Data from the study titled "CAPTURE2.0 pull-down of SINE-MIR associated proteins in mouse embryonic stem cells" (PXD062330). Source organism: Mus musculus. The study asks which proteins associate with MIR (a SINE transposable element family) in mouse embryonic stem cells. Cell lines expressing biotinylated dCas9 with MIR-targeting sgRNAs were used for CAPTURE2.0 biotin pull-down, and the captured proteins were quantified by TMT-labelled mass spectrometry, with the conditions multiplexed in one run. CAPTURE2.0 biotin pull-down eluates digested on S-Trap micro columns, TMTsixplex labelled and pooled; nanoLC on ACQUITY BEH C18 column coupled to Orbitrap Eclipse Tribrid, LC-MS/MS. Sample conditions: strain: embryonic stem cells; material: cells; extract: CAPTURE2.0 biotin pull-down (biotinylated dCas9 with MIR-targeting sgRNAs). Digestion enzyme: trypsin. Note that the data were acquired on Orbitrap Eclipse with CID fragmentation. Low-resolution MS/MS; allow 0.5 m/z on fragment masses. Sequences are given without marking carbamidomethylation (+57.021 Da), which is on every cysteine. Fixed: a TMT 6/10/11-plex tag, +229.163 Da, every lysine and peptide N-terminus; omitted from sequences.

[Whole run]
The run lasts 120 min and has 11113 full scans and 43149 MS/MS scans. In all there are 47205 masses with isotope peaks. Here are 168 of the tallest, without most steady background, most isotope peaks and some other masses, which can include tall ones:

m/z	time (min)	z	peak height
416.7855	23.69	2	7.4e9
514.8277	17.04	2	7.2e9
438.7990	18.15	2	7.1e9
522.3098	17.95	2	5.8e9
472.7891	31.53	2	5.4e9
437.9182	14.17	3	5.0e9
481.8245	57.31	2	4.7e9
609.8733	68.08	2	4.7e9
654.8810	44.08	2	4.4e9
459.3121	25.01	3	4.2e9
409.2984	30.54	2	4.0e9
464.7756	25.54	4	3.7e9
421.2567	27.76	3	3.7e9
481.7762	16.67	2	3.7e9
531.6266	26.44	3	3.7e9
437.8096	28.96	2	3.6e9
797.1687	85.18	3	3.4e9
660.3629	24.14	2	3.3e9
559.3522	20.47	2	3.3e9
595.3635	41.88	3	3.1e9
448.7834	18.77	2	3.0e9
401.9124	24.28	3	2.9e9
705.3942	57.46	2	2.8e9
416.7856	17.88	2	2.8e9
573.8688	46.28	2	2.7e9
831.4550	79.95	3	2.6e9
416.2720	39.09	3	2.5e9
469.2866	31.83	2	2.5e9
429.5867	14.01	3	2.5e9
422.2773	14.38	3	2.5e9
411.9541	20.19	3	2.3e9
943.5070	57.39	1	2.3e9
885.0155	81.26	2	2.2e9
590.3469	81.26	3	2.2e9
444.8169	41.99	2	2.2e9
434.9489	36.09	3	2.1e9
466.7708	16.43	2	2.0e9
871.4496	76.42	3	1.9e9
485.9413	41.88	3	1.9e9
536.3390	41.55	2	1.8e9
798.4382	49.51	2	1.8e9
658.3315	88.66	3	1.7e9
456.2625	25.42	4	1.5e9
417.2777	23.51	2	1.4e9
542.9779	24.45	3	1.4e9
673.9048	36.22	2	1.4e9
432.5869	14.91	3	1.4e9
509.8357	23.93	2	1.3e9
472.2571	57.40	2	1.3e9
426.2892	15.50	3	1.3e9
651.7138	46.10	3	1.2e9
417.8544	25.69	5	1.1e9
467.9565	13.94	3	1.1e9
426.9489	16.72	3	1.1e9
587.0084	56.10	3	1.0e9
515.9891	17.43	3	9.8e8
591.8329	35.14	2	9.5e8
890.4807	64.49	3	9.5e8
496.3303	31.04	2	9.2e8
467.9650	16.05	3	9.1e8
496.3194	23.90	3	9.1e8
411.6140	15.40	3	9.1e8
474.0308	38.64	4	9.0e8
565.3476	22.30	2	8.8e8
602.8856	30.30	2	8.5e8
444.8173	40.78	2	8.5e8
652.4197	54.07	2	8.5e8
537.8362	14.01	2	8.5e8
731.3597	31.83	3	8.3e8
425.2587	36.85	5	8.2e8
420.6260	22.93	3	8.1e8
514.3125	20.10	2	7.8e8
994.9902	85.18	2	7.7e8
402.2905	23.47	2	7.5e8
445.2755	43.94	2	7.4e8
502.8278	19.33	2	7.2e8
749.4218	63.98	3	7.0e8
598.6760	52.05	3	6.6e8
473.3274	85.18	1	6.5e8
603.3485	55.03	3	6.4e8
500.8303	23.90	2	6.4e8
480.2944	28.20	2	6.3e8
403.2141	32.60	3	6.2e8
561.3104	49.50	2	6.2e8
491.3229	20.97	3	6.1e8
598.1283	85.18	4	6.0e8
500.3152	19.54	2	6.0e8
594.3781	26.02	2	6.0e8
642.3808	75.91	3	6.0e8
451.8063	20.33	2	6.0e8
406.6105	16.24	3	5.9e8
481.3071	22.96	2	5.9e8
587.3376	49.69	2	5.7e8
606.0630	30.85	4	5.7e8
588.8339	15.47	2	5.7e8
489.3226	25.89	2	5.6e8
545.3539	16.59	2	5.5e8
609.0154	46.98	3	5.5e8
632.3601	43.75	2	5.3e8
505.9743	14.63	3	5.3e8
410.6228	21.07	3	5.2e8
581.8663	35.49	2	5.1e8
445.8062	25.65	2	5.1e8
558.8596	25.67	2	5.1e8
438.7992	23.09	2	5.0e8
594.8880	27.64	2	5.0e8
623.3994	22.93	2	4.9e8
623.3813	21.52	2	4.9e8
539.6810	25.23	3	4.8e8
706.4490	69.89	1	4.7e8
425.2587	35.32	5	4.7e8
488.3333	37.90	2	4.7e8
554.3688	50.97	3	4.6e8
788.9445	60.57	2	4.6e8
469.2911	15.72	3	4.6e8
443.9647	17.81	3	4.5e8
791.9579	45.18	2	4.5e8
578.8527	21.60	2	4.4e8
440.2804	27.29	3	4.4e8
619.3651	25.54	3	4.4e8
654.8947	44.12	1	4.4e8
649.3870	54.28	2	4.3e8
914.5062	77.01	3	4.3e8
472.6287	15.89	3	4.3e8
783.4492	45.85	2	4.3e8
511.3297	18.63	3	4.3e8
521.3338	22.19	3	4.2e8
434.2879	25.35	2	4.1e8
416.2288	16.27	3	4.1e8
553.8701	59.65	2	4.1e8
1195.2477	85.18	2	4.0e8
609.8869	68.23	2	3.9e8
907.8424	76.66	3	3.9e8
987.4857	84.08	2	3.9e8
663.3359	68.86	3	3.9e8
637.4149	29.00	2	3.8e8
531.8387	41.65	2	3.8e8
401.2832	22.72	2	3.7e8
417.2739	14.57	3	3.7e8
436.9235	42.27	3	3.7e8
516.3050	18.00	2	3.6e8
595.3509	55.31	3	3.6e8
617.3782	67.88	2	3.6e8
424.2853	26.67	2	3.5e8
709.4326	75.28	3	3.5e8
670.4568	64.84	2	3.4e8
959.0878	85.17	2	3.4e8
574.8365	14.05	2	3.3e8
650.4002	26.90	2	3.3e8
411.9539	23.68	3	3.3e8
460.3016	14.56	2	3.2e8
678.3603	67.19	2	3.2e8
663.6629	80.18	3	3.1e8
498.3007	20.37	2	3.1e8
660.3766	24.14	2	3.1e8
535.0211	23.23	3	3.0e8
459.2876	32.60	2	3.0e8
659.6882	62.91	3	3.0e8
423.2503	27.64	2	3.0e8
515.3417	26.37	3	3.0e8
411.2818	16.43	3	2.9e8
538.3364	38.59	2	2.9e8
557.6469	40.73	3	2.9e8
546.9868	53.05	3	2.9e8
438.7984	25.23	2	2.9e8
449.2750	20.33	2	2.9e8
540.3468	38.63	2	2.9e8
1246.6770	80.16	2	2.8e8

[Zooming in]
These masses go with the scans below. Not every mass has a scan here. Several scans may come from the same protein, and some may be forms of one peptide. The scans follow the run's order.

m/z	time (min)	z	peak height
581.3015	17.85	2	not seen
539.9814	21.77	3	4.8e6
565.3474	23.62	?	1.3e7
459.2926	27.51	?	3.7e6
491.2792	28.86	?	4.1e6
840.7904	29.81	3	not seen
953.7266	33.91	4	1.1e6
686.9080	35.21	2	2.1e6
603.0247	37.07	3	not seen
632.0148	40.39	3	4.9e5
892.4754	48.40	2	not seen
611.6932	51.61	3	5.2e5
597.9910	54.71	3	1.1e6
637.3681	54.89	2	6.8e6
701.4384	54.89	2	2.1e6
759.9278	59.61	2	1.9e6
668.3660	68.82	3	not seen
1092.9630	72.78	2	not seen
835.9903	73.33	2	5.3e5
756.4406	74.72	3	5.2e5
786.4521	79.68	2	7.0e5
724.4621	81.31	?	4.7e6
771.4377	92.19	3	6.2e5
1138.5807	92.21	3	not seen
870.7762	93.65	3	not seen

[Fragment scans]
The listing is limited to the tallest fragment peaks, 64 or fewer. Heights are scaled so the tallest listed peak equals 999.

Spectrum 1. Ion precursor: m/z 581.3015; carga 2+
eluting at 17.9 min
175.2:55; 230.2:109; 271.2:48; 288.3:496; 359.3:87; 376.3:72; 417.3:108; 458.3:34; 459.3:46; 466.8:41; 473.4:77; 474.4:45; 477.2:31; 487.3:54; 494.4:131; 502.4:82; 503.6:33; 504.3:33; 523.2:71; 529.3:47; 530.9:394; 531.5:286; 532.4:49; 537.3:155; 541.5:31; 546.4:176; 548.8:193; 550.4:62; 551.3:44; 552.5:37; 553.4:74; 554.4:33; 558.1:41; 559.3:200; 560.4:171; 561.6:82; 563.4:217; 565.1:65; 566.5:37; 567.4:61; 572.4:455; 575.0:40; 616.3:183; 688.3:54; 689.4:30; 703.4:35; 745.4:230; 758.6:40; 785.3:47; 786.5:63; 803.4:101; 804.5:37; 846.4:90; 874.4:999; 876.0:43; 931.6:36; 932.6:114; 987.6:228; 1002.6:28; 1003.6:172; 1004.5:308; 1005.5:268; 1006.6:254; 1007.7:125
What each peak is:
- y(1), 175.2
- y(2), 288.3
- y(3), 417.3
- y(4), 546.4
- y(6), 803.4
- b(1), 359.3
- b(2), 487.3
- b(3), 616.3
- b(4), 745.4
- b(5), 874.4
- b(6), 987.6
- y(2)-NH3, 271.2
- y(4)-NH3, 529.3
- y(6)-NH3, 786.5
- a(2), 459.3
- a(5), 846.4
- parent-H2O++, 572.4
- y(6) isotope, 804.5
Top hit: EQEEELR
ID confidence: 98%

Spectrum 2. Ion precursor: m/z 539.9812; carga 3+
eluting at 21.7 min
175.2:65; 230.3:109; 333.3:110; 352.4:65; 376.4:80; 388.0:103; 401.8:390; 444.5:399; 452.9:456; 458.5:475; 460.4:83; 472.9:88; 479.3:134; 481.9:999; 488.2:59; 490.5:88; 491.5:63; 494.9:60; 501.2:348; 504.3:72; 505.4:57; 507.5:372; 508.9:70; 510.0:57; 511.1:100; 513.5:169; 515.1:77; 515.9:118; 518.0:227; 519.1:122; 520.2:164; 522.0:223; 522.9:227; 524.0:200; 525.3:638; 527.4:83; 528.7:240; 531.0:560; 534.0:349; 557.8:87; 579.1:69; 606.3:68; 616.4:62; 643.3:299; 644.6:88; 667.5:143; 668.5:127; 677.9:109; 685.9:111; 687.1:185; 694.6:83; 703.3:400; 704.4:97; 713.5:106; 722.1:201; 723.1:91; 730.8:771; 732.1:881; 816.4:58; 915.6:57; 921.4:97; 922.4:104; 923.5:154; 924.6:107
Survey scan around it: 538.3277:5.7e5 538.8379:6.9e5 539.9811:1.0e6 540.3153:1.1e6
What each peak is:
- y(1), 175.2
- y(3), 333.3
- y(6), 606.3
- y(7), 703.3
- y(7)++, 352.4
- y(8), 816.4
- y(9)++, 472.9
- b(3)++, 401.8
- b(4), 915.6
- b(4)++, 458.5
- b(7)++, 579.1
- b(8)++, 643.3
- b(9)++, 687.1
- b(9)-H2O++, 677.9
- b(10)-H2O++, 713.5
- parent-H2O+++, 534.0
- y(7) isotope, 704.4
Top hit: KSQLPGSESAR
ID confidence: 99%

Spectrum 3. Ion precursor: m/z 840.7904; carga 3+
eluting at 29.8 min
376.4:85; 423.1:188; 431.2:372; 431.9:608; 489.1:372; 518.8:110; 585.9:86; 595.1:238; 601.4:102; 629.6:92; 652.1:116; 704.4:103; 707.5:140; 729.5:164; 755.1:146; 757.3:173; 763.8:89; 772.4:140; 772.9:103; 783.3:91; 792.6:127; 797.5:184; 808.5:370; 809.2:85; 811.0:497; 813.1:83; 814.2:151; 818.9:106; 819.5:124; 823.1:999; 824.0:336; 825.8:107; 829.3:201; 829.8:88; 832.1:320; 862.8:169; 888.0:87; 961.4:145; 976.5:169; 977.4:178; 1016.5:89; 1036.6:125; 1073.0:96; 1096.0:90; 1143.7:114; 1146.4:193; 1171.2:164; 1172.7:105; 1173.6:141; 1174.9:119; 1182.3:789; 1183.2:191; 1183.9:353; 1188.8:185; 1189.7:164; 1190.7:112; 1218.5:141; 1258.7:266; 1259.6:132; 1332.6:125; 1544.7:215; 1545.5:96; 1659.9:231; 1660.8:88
What each peak is: none made
Top hit: no reliable match

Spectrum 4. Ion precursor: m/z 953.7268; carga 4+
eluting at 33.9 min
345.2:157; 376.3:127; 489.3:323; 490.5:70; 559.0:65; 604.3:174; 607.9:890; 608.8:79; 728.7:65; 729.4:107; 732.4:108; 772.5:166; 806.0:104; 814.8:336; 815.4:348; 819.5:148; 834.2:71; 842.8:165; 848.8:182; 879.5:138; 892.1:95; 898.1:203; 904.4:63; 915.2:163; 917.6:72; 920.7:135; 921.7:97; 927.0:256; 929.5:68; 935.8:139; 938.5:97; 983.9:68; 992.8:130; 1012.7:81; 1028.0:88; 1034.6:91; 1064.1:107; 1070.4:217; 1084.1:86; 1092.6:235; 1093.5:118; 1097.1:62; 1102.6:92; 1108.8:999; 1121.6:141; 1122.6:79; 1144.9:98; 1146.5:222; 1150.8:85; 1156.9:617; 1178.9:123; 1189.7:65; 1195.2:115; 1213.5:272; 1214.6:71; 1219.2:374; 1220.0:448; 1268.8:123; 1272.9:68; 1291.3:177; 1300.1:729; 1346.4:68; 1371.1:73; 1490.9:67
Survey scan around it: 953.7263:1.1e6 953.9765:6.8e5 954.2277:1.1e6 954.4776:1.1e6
What each peak is:
- y(1), 376.3
- y(2), 489.3
- y(3), 604.3
- y(4), 732.4
- y(5), 819.5
- y(8), 1034.6
- y(9), 1121.6
- y(15)++, 1028.0
- y(16)++, 1092.6
- y(18)++, 1178.9
- y(20)++, 1300.1
- y(29)+++, 1156.9
- b(1), 345.2
- b(5), 772.5
- b(10), 1214.6
- b(10)++, 607.9
- b(14)++, 814.8
- b(15)++, 879.5
- b(16)++, 915.2
- b(20)++, 1272.9
- b(20)+++, 848.8
- b(21)++, 1346.4
- b(22)+++, 927.0
- b(27)+++, 1070.4
- b(28)+++, 1108.8
- b(29)+++, 1146.5
- y(2) isotope, 490.5
- y(9) isotope, 1122.6
Top hit: DSRPSQAAGDNQGDEAKEQTFSGGTSQDIK
ID confidence: 99%

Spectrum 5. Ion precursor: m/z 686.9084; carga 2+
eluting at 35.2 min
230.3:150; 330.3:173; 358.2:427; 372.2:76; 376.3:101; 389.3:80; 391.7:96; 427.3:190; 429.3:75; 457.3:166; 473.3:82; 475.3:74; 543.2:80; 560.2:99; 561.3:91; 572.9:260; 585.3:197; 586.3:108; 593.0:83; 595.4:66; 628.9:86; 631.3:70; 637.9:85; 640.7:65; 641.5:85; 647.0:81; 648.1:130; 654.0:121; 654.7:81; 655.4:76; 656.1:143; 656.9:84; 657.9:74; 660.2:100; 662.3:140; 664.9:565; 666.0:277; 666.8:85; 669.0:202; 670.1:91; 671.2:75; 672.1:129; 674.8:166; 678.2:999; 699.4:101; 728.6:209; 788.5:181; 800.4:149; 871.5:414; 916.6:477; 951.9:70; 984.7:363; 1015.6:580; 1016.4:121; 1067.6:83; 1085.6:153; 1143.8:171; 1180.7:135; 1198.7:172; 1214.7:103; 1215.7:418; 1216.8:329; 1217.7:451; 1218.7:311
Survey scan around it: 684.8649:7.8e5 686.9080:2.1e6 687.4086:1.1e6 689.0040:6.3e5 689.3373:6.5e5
What each peak is:
- y(3), 389.3
- y(7), 788.5
- y(8), 916.6
- y(9), 1015.6
- b(1), 358.2
- b(2), 457.3
- b(3), 585.3
- b(4), 699.4
- b(5), 800.4
- b(6), 871.5
- b(7), 984.7
- b(8), 1085.6
- b(9), 1198.7
- y(3)-NH3, 372.2
- b(8)-H2O, 1067.6
- b(9)-H2O, 1180.7
- a(1), 330.3
- a(2), 429.3
- parent-H2O++, 678.2
- y(9) isotope, 1016.4
Top hit: QVQNTAITLR
ID confidence: 99%

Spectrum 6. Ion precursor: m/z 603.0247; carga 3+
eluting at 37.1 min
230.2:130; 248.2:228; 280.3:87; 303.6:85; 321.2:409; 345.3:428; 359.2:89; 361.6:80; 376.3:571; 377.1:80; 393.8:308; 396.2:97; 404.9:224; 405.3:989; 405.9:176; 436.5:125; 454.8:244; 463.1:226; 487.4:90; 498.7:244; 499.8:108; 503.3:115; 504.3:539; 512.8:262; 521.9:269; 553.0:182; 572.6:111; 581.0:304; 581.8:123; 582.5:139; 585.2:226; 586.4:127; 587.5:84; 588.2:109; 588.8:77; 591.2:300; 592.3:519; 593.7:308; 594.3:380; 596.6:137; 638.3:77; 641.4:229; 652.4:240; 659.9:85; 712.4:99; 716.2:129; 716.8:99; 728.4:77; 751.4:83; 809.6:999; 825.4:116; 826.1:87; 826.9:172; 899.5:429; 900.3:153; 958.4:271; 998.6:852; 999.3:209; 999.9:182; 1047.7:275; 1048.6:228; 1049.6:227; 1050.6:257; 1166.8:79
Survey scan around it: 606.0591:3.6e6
What each peak is:
- y(1), 376.3
- y(2), 504.3
- y(3), 641.4
- y(3)++, 321.2
- y(4), 712.4
- y(5), 809.6
- y(5)++, 405.3
- y(6)++, 454.8
- b(3), 592.3
- b(4)++, 345.3
- b(5)++, 393.8
- b(6), 899.5
- b(7), 998.6
- b(9), 1166.8
- b(10)++, 652.4
- y(1)-NH3, 359.2
- b(2)-H2O, 503.3
- y(1) isotope, 377.1
- b(6) isotope, 900.3
Top hit: YQAPPIVPAHQK
ID confidence: 99%

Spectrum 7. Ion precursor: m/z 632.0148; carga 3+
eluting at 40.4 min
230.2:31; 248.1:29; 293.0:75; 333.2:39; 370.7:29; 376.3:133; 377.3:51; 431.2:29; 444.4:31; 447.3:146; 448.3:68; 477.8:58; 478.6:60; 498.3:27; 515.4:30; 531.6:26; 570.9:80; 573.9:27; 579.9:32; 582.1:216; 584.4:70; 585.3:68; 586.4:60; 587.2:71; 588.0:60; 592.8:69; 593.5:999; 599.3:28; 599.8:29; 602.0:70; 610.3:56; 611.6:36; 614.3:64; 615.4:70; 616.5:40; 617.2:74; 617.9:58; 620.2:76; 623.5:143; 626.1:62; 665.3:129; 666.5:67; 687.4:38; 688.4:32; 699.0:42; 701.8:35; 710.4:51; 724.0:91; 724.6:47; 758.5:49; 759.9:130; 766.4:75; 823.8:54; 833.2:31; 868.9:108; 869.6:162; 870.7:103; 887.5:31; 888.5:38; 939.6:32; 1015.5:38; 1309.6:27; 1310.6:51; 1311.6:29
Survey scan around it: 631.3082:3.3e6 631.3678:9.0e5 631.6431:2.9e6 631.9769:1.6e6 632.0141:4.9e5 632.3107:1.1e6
What each peak is:
- y(7), 665.3
- y(8), 766.4
- b(5), 687.4
- b(6), 758.5
- b(7), 887.5
- b(8), 1015.5
- b(10)++, 615.4
- b(7)-H2O, 869.6
- y(7) isotope, 666.5
- b(7)-H2O isotope, 870.7
Top hit: GLSVTAEQITPHGAGAR
ID confidence: 90%

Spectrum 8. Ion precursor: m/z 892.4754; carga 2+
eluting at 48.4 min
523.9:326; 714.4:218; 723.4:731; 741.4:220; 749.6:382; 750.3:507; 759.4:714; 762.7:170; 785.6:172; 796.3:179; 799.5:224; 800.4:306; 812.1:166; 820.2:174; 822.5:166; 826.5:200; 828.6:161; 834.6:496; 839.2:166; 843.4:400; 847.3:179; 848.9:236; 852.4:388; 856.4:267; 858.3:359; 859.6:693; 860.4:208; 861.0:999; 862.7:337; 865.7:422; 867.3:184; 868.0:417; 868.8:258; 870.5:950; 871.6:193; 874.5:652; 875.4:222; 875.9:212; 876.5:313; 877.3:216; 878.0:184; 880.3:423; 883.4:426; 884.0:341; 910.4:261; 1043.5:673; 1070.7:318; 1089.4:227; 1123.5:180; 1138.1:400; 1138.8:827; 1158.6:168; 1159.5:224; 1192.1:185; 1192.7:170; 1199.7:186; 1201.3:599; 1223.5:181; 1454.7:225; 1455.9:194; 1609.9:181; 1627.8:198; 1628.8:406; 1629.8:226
What each peak is:
- y(8), 852.4
- y(11), 1123.5
- y(14), 1454.7
- parent-H2O++, 883.4
- y(14) isotope, 1455.9
Top hit: VMTVTAVTTTATSDR picked at isotope +1
ID confidence: 35%

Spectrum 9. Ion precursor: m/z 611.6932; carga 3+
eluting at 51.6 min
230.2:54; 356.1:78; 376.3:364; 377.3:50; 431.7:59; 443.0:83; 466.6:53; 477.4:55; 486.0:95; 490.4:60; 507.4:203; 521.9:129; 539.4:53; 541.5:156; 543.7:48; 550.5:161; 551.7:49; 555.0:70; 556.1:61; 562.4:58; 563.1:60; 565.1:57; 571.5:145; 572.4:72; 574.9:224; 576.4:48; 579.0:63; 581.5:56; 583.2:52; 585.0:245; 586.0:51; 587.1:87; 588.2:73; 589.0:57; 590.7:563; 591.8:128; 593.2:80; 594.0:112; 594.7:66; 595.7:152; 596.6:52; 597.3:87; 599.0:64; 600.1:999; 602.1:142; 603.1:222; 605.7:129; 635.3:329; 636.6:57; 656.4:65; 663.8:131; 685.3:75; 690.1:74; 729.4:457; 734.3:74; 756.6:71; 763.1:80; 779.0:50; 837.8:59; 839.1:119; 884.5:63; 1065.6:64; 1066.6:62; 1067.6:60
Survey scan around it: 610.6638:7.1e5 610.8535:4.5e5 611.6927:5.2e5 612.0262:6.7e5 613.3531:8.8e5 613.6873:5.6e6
What each peak is:
- y(1), 376.3
- y(2), 507.4
- y(3), 635.3
- y(7)++, 539.4
- y(8)++, 574.9
- b(5), 756.6
- b(6), 884.5
- b(6)++, 443.0
- b(8)++, 550.5
- b(9)++, 600.1
- b(10)++, 663.8
- b(11)++, 729.4
- y(2)-NH3, 490.4
- b(8)-H2O++, 541.5
- b(9)-H2O++, 590.7
- parent-H2O+++, 605.7
- y(1) isotope, 377.3
Top hit: LQLTAQSQVQMK
ID confidence: 99%

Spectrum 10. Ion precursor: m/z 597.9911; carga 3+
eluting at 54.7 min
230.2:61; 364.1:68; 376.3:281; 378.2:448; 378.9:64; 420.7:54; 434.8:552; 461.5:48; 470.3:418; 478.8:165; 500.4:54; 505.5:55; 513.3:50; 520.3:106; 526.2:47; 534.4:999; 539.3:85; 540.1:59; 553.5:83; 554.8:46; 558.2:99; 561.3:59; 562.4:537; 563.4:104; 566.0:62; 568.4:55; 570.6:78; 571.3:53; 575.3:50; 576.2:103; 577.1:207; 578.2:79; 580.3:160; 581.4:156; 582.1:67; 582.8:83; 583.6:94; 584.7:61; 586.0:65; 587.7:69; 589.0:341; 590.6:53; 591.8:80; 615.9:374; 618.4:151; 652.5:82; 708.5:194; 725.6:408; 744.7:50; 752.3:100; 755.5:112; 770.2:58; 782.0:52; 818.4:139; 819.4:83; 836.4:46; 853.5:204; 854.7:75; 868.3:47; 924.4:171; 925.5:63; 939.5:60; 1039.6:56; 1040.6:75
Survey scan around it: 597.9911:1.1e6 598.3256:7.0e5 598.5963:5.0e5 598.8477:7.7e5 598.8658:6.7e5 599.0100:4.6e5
What each peak is:
- y(1), 376.3
- y(2), 562.4
- y(3), 725.6
- y(4), 853.5
- y(5), 924.4
- y(8)++, 652.5
- b(4), 618.4
- b(5), 755.5
- b(5)++, 378.2
- b(6)++, 434.8
- b(7), 939.5
- b(7)++, 470.3
- b(8)++, 534.4
- b(9)++, 615.9
- y(2) isotope, 563.4
- y(5) isotope, 925.5
Top hit: AMGEHLAQYWK
ID confidence: 99%

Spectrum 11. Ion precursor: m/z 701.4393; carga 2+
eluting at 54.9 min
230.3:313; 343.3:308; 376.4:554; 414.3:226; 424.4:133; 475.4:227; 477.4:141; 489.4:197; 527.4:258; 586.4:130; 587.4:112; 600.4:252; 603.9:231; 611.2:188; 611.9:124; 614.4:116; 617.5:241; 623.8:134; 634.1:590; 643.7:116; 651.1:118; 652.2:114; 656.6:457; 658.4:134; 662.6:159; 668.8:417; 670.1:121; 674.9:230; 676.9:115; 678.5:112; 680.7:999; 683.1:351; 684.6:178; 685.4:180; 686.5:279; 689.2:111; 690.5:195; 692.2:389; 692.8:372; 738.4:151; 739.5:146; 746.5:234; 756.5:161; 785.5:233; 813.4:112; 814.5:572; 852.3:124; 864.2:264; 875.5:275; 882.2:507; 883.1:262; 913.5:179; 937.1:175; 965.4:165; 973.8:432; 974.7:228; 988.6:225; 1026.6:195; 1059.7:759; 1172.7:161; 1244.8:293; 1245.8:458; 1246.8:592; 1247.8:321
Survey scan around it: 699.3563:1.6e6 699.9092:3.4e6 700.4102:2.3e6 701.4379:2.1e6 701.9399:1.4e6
What each peak is:
- y(1), 376.4
- y(2), 489.4
- y(3), 617.5
- y(4), 746.5
- y(5), 875.5
- y(6), 988.6
- y(7), 1059.7
- b(1), 343.3
- b(2), 414.3
- b(3), 527.4
- b(5), 785.5
- b(6), 913.5
- b(7), 1026.6
- y(3)-NH3, 600.4
- parent-H2O++, 692.2
Top hit: IALEEQLK
ID confidence: 99%

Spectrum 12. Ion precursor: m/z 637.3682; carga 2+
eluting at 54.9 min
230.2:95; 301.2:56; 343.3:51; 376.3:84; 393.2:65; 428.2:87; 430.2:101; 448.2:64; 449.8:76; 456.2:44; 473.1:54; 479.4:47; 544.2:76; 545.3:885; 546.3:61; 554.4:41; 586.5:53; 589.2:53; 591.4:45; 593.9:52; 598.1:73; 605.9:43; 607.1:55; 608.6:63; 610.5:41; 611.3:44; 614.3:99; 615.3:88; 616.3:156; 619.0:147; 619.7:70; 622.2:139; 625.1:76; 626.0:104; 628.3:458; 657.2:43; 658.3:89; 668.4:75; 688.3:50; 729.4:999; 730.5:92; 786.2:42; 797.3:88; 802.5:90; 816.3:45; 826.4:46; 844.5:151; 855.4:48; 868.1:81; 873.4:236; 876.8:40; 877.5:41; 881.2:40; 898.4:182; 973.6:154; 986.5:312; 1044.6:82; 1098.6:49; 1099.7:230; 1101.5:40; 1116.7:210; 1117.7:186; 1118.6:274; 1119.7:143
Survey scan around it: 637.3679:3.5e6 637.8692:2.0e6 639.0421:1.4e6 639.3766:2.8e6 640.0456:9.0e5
What each peak is:
- y(6), 616.3
- y(7), 729.4
- y(8), 844.5
- y(9), 973.6
- b(1), 301.2
- b(2), 430.2
- b(4), 658.3
- b(6), 816.3
- b(7), 873.4
- b(8), 986.5
- b(9), 1099.7
- y(8)-H2O, 826.4
- b(7)-H2O, 855.4
- b(3) or y(5), 545.3
- parent-H2O++, 628.3
- y(7) isotope, 730.5
Top hit: AEDLASGILR
ID confidence: 99%

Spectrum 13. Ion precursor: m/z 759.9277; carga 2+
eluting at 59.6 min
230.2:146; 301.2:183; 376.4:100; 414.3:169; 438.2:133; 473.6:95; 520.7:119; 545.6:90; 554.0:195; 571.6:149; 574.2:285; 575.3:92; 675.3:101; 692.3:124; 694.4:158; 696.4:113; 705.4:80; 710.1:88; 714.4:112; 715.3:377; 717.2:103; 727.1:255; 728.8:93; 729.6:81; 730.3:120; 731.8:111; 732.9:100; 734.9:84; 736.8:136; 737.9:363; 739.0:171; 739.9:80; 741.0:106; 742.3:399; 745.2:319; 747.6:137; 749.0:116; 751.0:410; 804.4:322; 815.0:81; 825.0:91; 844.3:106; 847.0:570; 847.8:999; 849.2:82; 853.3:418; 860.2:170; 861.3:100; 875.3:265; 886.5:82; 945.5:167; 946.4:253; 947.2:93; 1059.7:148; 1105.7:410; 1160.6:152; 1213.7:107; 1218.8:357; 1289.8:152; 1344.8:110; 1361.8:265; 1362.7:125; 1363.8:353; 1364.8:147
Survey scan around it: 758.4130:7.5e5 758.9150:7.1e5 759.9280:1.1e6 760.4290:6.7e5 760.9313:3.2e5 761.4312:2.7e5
What each peak is:
- y(7), 715.3
- y(8), 844.3
- y(9), 945.5
- y(10), 1105.7
- y(11), 1218.8
- b(1), 301.2
- b(2), 414.3
- b(3), 574.2
- b(4), 675.3
- b(5), 804.4
- b(6), 875.3
- b(7), 946.4
- b(9), 1160.6
- b(11), 1344.8
- b(10)-H2O, 1213.7
- parent-H2O++, 751.0
- b(3) isotope, 575.3
- b(7) isotope, 947.2
Top hit: ALCTEAALTALR
ID confidence: 99%

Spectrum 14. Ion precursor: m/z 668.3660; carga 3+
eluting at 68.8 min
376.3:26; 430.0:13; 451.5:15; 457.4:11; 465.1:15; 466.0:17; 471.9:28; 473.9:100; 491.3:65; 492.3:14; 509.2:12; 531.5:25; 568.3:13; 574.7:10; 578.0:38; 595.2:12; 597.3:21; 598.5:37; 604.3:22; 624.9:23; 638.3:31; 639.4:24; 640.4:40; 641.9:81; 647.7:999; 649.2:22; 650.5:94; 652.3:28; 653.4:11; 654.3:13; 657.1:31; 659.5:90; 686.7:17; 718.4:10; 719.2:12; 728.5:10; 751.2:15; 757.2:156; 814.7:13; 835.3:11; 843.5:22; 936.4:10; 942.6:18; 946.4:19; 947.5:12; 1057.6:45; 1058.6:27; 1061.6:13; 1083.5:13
What each peak is:
- y(1), 376.3
- y(2), 491.3
- y(3), 604.3
- y(6)++, 473.9
- y(7), 1061.6
- y(7)++, 531.5
- y(9)++, 638.3
- b(7), 843.5
- b(8)++, 471.9
- b(9), 1057.6
- b(10)++, 578.0
- b(13)++, 757.2
- y(2) isotope, 492.3
- b(9) isotope, 1058.6
Top hit: VGASLADVDPMNIDK
ID confidence: 99%

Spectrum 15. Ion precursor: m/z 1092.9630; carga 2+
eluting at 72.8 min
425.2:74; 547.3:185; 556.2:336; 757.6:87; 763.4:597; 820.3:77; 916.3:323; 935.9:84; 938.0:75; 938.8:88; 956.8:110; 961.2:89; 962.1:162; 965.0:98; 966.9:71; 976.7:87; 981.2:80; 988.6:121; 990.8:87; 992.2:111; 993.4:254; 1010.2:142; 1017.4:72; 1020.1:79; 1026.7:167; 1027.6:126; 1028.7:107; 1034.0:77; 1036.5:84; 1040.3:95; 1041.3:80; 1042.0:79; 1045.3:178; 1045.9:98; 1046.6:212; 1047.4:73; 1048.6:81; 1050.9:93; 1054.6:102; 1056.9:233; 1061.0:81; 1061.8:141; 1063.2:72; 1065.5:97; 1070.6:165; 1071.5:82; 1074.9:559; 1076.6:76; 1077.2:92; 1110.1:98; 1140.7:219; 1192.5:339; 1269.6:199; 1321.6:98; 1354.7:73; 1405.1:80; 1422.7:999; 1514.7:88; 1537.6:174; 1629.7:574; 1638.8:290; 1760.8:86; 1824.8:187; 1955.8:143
What each peak is:
- y(3), 425.2
- y(4), 556.2
- y(7), 916.3
- y(8), 1045.3
- y(9), 1192.5
- y(10), 1321.6
- y(11), 1422.7
- y(12), 1537.6
- y(13), 1638.8
- y(13)++, 820.3
- y(14), 1824.8
- b(2), 547.3
- b(4), 763.4
- b(6), 993.4
- b(7), 1140.7
- b(8), 1269.6
- b(10), 1514.7
- b(11), 1629.7
- b(12), 1760.8
Top hit: MWTDTEFENMDMYSR
ID confidence: 99%

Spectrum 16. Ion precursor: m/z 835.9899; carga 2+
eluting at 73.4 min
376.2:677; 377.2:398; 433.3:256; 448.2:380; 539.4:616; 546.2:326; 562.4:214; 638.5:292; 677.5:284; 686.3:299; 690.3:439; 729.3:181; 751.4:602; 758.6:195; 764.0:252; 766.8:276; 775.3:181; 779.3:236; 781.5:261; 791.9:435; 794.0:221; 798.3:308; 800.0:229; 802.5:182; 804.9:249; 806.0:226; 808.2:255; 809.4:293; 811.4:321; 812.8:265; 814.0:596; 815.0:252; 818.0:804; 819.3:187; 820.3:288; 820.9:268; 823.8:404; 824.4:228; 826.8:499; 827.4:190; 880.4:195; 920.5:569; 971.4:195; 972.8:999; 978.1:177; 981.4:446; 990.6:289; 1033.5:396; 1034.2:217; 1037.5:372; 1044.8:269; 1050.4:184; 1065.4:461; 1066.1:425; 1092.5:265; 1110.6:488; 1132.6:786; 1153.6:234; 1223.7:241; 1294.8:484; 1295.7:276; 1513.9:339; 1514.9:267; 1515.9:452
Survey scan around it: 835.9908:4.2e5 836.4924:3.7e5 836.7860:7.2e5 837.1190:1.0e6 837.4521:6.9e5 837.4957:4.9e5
What each peak is:
- y(1), 376.2
- y(2), 539.4
- y(3), 638.5
- y(4), 751.4
- y(6), 981.4
- y(7), 1110.6
- y(8), 1223.7
- y(9), 1294.8
- b(2), 448.2
- b(4), 690.3
- b(6), 920.5
- b(7), 1033.5
- b(8), 1132.6
- b(9), 1295.7
- parent-H2O++, 826.8
Top hit: FAIETELVYK
ID confidence: 99%

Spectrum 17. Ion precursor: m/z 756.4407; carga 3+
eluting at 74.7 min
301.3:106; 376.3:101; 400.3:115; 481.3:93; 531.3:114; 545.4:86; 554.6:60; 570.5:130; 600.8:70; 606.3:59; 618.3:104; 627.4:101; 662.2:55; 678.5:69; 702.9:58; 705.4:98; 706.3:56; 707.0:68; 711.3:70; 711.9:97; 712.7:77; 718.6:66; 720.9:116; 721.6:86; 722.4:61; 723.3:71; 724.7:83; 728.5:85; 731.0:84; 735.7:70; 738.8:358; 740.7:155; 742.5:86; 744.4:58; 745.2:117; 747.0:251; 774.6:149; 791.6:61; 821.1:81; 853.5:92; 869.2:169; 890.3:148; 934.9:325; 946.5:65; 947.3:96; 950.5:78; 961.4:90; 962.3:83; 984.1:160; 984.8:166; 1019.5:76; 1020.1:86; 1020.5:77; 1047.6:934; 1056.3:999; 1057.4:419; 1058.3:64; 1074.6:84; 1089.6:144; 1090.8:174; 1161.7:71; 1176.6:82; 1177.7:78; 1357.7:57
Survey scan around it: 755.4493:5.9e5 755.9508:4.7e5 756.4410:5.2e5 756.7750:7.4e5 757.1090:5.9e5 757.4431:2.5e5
What each peak is:
- y(5), 627.4
- y(16)++, 869.2
- y(17)++, 934.9
- y(18)++, 984.1
- b(1), 301.3
- b(2), 400.3
- b(3), 531.3
- b(4), 618.3
- b(5), 705.4
- b(7), 890.3
- b(8), 961.4
- b(9), 1074.6
- b(10), 1161.7
- b(14)++, 821.1
- b(18)++, 1047.6
- y(9)-NH3, 1089.6
- y(10)-NH3, 1176.6
- b(5) isotope, 706.3
Top hit: AVMSSGQALSPIIRPLLER
ID confidence: 98%

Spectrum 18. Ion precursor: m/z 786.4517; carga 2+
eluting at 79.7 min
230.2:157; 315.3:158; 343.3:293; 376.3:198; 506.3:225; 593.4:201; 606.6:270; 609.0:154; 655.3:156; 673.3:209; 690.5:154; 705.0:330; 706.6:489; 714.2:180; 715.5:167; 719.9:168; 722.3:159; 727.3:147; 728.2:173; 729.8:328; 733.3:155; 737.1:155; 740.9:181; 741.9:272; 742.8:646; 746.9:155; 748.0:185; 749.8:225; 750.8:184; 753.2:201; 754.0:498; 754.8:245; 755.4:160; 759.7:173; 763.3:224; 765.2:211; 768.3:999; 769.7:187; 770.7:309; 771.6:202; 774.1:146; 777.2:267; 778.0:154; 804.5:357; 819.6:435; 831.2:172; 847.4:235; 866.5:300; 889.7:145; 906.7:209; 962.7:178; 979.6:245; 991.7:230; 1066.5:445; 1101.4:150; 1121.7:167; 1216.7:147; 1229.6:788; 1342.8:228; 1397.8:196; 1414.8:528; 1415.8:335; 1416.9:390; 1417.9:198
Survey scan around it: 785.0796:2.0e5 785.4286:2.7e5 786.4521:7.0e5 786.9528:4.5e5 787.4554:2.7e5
What each peak is:
- y(6), 753.2
- y(7), 866.5
- y(8), 979.6
- y(9), 1066.5
- y(10), 1229.6
- b(1), 343.3
- b(2), 506.3
- b(3), 593.4
- b(4), 706.6
- b(5), 819.6
- b(6), 906.7
- b(8), 1121.7
- b(10), 1397.8
- b(9)-H2O, 1216.7
- a(1), 315.3
Top hit: LYSLLSQSIYR
ID confidence: 99%

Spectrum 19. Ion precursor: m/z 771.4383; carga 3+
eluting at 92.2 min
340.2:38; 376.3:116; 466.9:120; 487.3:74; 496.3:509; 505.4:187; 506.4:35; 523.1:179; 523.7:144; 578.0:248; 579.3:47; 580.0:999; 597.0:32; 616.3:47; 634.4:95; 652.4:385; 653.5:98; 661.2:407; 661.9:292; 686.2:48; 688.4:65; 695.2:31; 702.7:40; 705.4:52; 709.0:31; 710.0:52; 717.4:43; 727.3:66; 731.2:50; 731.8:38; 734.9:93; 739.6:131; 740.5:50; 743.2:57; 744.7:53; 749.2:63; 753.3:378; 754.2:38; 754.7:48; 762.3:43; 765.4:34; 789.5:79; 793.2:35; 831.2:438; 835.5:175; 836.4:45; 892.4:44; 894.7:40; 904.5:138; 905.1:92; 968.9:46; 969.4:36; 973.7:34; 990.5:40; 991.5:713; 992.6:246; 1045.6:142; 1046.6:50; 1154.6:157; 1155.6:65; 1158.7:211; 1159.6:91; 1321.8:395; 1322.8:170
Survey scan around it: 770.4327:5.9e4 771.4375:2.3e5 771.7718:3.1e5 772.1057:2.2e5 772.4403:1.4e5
What each peak is:
- y(1), 376.3
- y(2), 505.4
- y(3), 652.4
- y(6), 991.5
- y(6)++, 496.3
- y(7), 1154.6
- y(7)++, 578.0
- y(10)++, 739.6
- b(4), 688.4
- b(5), 835.5
- b(6)++, 466.9
- b(7), 1045.6
- b(7)++, 523.1
- b(8), 1158.7
- b(8)++, 580.0
- b(9), 1321.8
- b(9)++, 661.2
- b(10)++, 710.0
- b(12)++, 831.2
- y(2)-H2O, 487.3
- y(8)++ or y(3)-H2O, 634.4
- b(13)++ or a(6), 904.5
- y(2) isotope, 506.4
- y(3) isotope, 653.5
- b(5) isotope, 836.4
- y(6) isotope, 992.6
- b(7) isotope, 1046.6
- y(7) isotope, 1155.6
- b(8) isotope, 1159.6
- b(9) isotope, 1322.8
Top hit: EMVVFPLLYPEIFEK
ID confidence: 99%

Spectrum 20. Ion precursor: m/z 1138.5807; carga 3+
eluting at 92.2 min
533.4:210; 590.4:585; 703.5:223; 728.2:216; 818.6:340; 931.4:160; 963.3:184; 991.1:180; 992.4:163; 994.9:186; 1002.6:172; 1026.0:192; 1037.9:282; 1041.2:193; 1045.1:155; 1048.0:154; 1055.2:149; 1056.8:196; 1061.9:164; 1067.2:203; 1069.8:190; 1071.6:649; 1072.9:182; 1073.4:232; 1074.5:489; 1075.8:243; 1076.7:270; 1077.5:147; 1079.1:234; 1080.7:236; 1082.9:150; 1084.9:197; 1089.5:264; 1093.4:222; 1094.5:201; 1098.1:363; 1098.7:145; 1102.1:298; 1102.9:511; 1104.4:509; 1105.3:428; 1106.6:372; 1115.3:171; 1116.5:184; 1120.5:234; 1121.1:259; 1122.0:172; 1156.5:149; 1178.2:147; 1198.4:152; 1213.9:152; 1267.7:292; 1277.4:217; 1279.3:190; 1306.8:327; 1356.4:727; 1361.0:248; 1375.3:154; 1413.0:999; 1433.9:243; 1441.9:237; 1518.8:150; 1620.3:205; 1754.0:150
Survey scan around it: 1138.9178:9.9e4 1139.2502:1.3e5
What each peak is:
- y(5), 533.4
- y(6), 590.4
- y(7), 703.5
- y(9), 931.4
- y(13), 1433.9
- y(19)++, 1074.5
- b(8), 1071.6
- b(10), 1267.7
- b(16)++, 991.1
- b(17)++, 1048.0
- b(18)++, 1104.4
- b(19)++, 1178.2
- b(21)++, 1306.8
- b(22)++, 1356.4
- b(23)++, 1413.0
- b(28)++, 1620.3
Top hit: SNPEATNQPVTEQEILNLFQEVIGGDSVR
ID confidence: 90%

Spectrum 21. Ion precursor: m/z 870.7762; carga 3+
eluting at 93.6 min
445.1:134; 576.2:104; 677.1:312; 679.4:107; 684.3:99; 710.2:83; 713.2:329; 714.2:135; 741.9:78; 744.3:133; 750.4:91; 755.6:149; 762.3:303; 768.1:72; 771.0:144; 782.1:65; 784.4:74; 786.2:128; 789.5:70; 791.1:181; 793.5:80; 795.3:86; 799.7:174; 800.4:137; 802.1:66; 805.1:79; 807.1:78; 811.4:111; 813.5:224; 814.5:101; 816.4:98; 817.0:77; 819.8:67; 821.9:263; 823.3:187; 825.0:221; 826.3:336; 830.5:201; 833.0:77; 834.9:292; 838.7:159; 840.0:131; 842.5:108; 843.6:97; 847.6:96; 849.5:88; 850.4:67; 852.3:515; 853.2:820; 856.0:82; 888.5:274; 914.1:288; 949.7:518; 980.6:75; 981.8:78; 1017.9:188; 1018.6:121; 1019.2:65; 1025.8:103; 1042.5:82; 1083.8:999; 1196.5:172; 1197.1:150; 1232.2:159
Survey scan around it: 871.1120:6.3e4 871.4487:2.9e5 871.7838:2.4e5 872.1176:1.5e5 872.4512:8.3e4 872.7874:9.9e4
What each peak is:
- y(4), 445.1
- y(5), 576.2
- y(6), 713.2
- y(7), 784.4
- b(8), 1042.5
- b(12)++, 750.4
- b(15)++, 914.1
- b(16)++, 949.7
- b(18)++, 1083.8
- b(20)++, 1196.5
- b(21)++, 1232.2
- b(11)-H2O++, 677.1
- b(13)-H2O++, 791.1
- y(6) isotope, 714.2
Top hit: LSEVAEAIQTVEVEVAHMPEAE
ID confidence: 90%

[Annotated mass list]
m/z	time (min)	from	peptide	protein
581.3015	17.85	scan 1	EQEEELR	Hdgfl2
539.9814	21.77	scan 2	KSQLPGSESAR	Hdgfl2
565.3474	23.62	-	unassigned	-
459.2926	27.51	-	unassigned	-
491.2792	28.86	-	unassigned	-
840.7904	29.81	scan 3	unassigned	-
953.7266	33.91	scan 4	DSRPSQAAGDNQGDEAKEQTFSGGTSQDIK	Thrap3
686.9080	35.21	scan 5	QVQNTAITLR	Morc2a (or a close relative)
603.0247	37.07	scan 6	YQAPPIVPAHQK	Atad2b
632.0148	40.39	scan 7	GLSVTAEQITPHGAGAR	Atad2b
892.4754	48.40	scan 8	VMTVTAVTTTATSDR picked at isotope +1 (only a guess)	Hdgfl2, if the peptide is right
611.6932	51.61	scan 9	LQLTAQSQVQMK	Men1
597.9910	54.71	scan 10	AMGEHLAQYWK	Morc2a (or a close relative)
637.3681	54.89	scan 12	AEDLASGILR	Atad2b
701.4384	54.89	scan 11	IALEEQLK	Atad2b
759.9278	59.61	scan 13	ALCTEAALTALR	Atad2b
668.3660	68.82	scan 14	VGASLADVDPMNIDK	Atad2b
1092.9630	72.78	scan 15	MWTDTEFENMDMYSR	Atad2b
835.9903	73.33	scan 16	FAIETELVYK	Morc2a
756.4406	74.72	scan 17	AVMSSGQALSPIIRPLLER	Atad2b
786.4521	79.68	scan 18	LYSLLSQSIYR	Atad2b
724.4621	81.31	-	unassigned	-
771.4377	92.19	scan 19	EMVVFPLLYPEIFEK	Atad2b
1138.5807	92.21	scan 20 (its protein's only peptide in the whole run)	SNPEATNQPVTEQEILNLFQEVIGGDSVR	Ints2 (rests on one peptide)
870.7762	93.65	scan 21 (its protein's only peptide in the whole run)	LSEVAEAIQTVEVEVAHMPEAE	Zbtb11 (rests on one peptide)

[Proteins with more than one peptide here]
- Scans 1 and 2: 2 peptides of Hepatoma-derived growth factor-related protein 2 (Hdgfl2, Q3UMU9). These scans cover residues 338-344 and 411-421 of its 669 residues. Scan 8 may belong here too.
- Scans 5, 10 and 16: 3 peptides of ATPase MORC2A (Morc2a, Q69ZX6). These scans cover residues 165-174, 334-343 and 442-452 of its 1030 residues. 2 of the peptides could also come from a close relative.
- Scans 6, 7, 11, 12, 13, 14, 15, 17, 18 and 19: 10 peptides of ATPase family, AAA domain containing 2B (Atad2b, E9Q166). These scans cover residues 218-232, 294-305, 366-375, 380-394, 413-427, 614-625, 666-684, 1088-1104, 1310-1317 and 1425-1435 of its 1460 residues.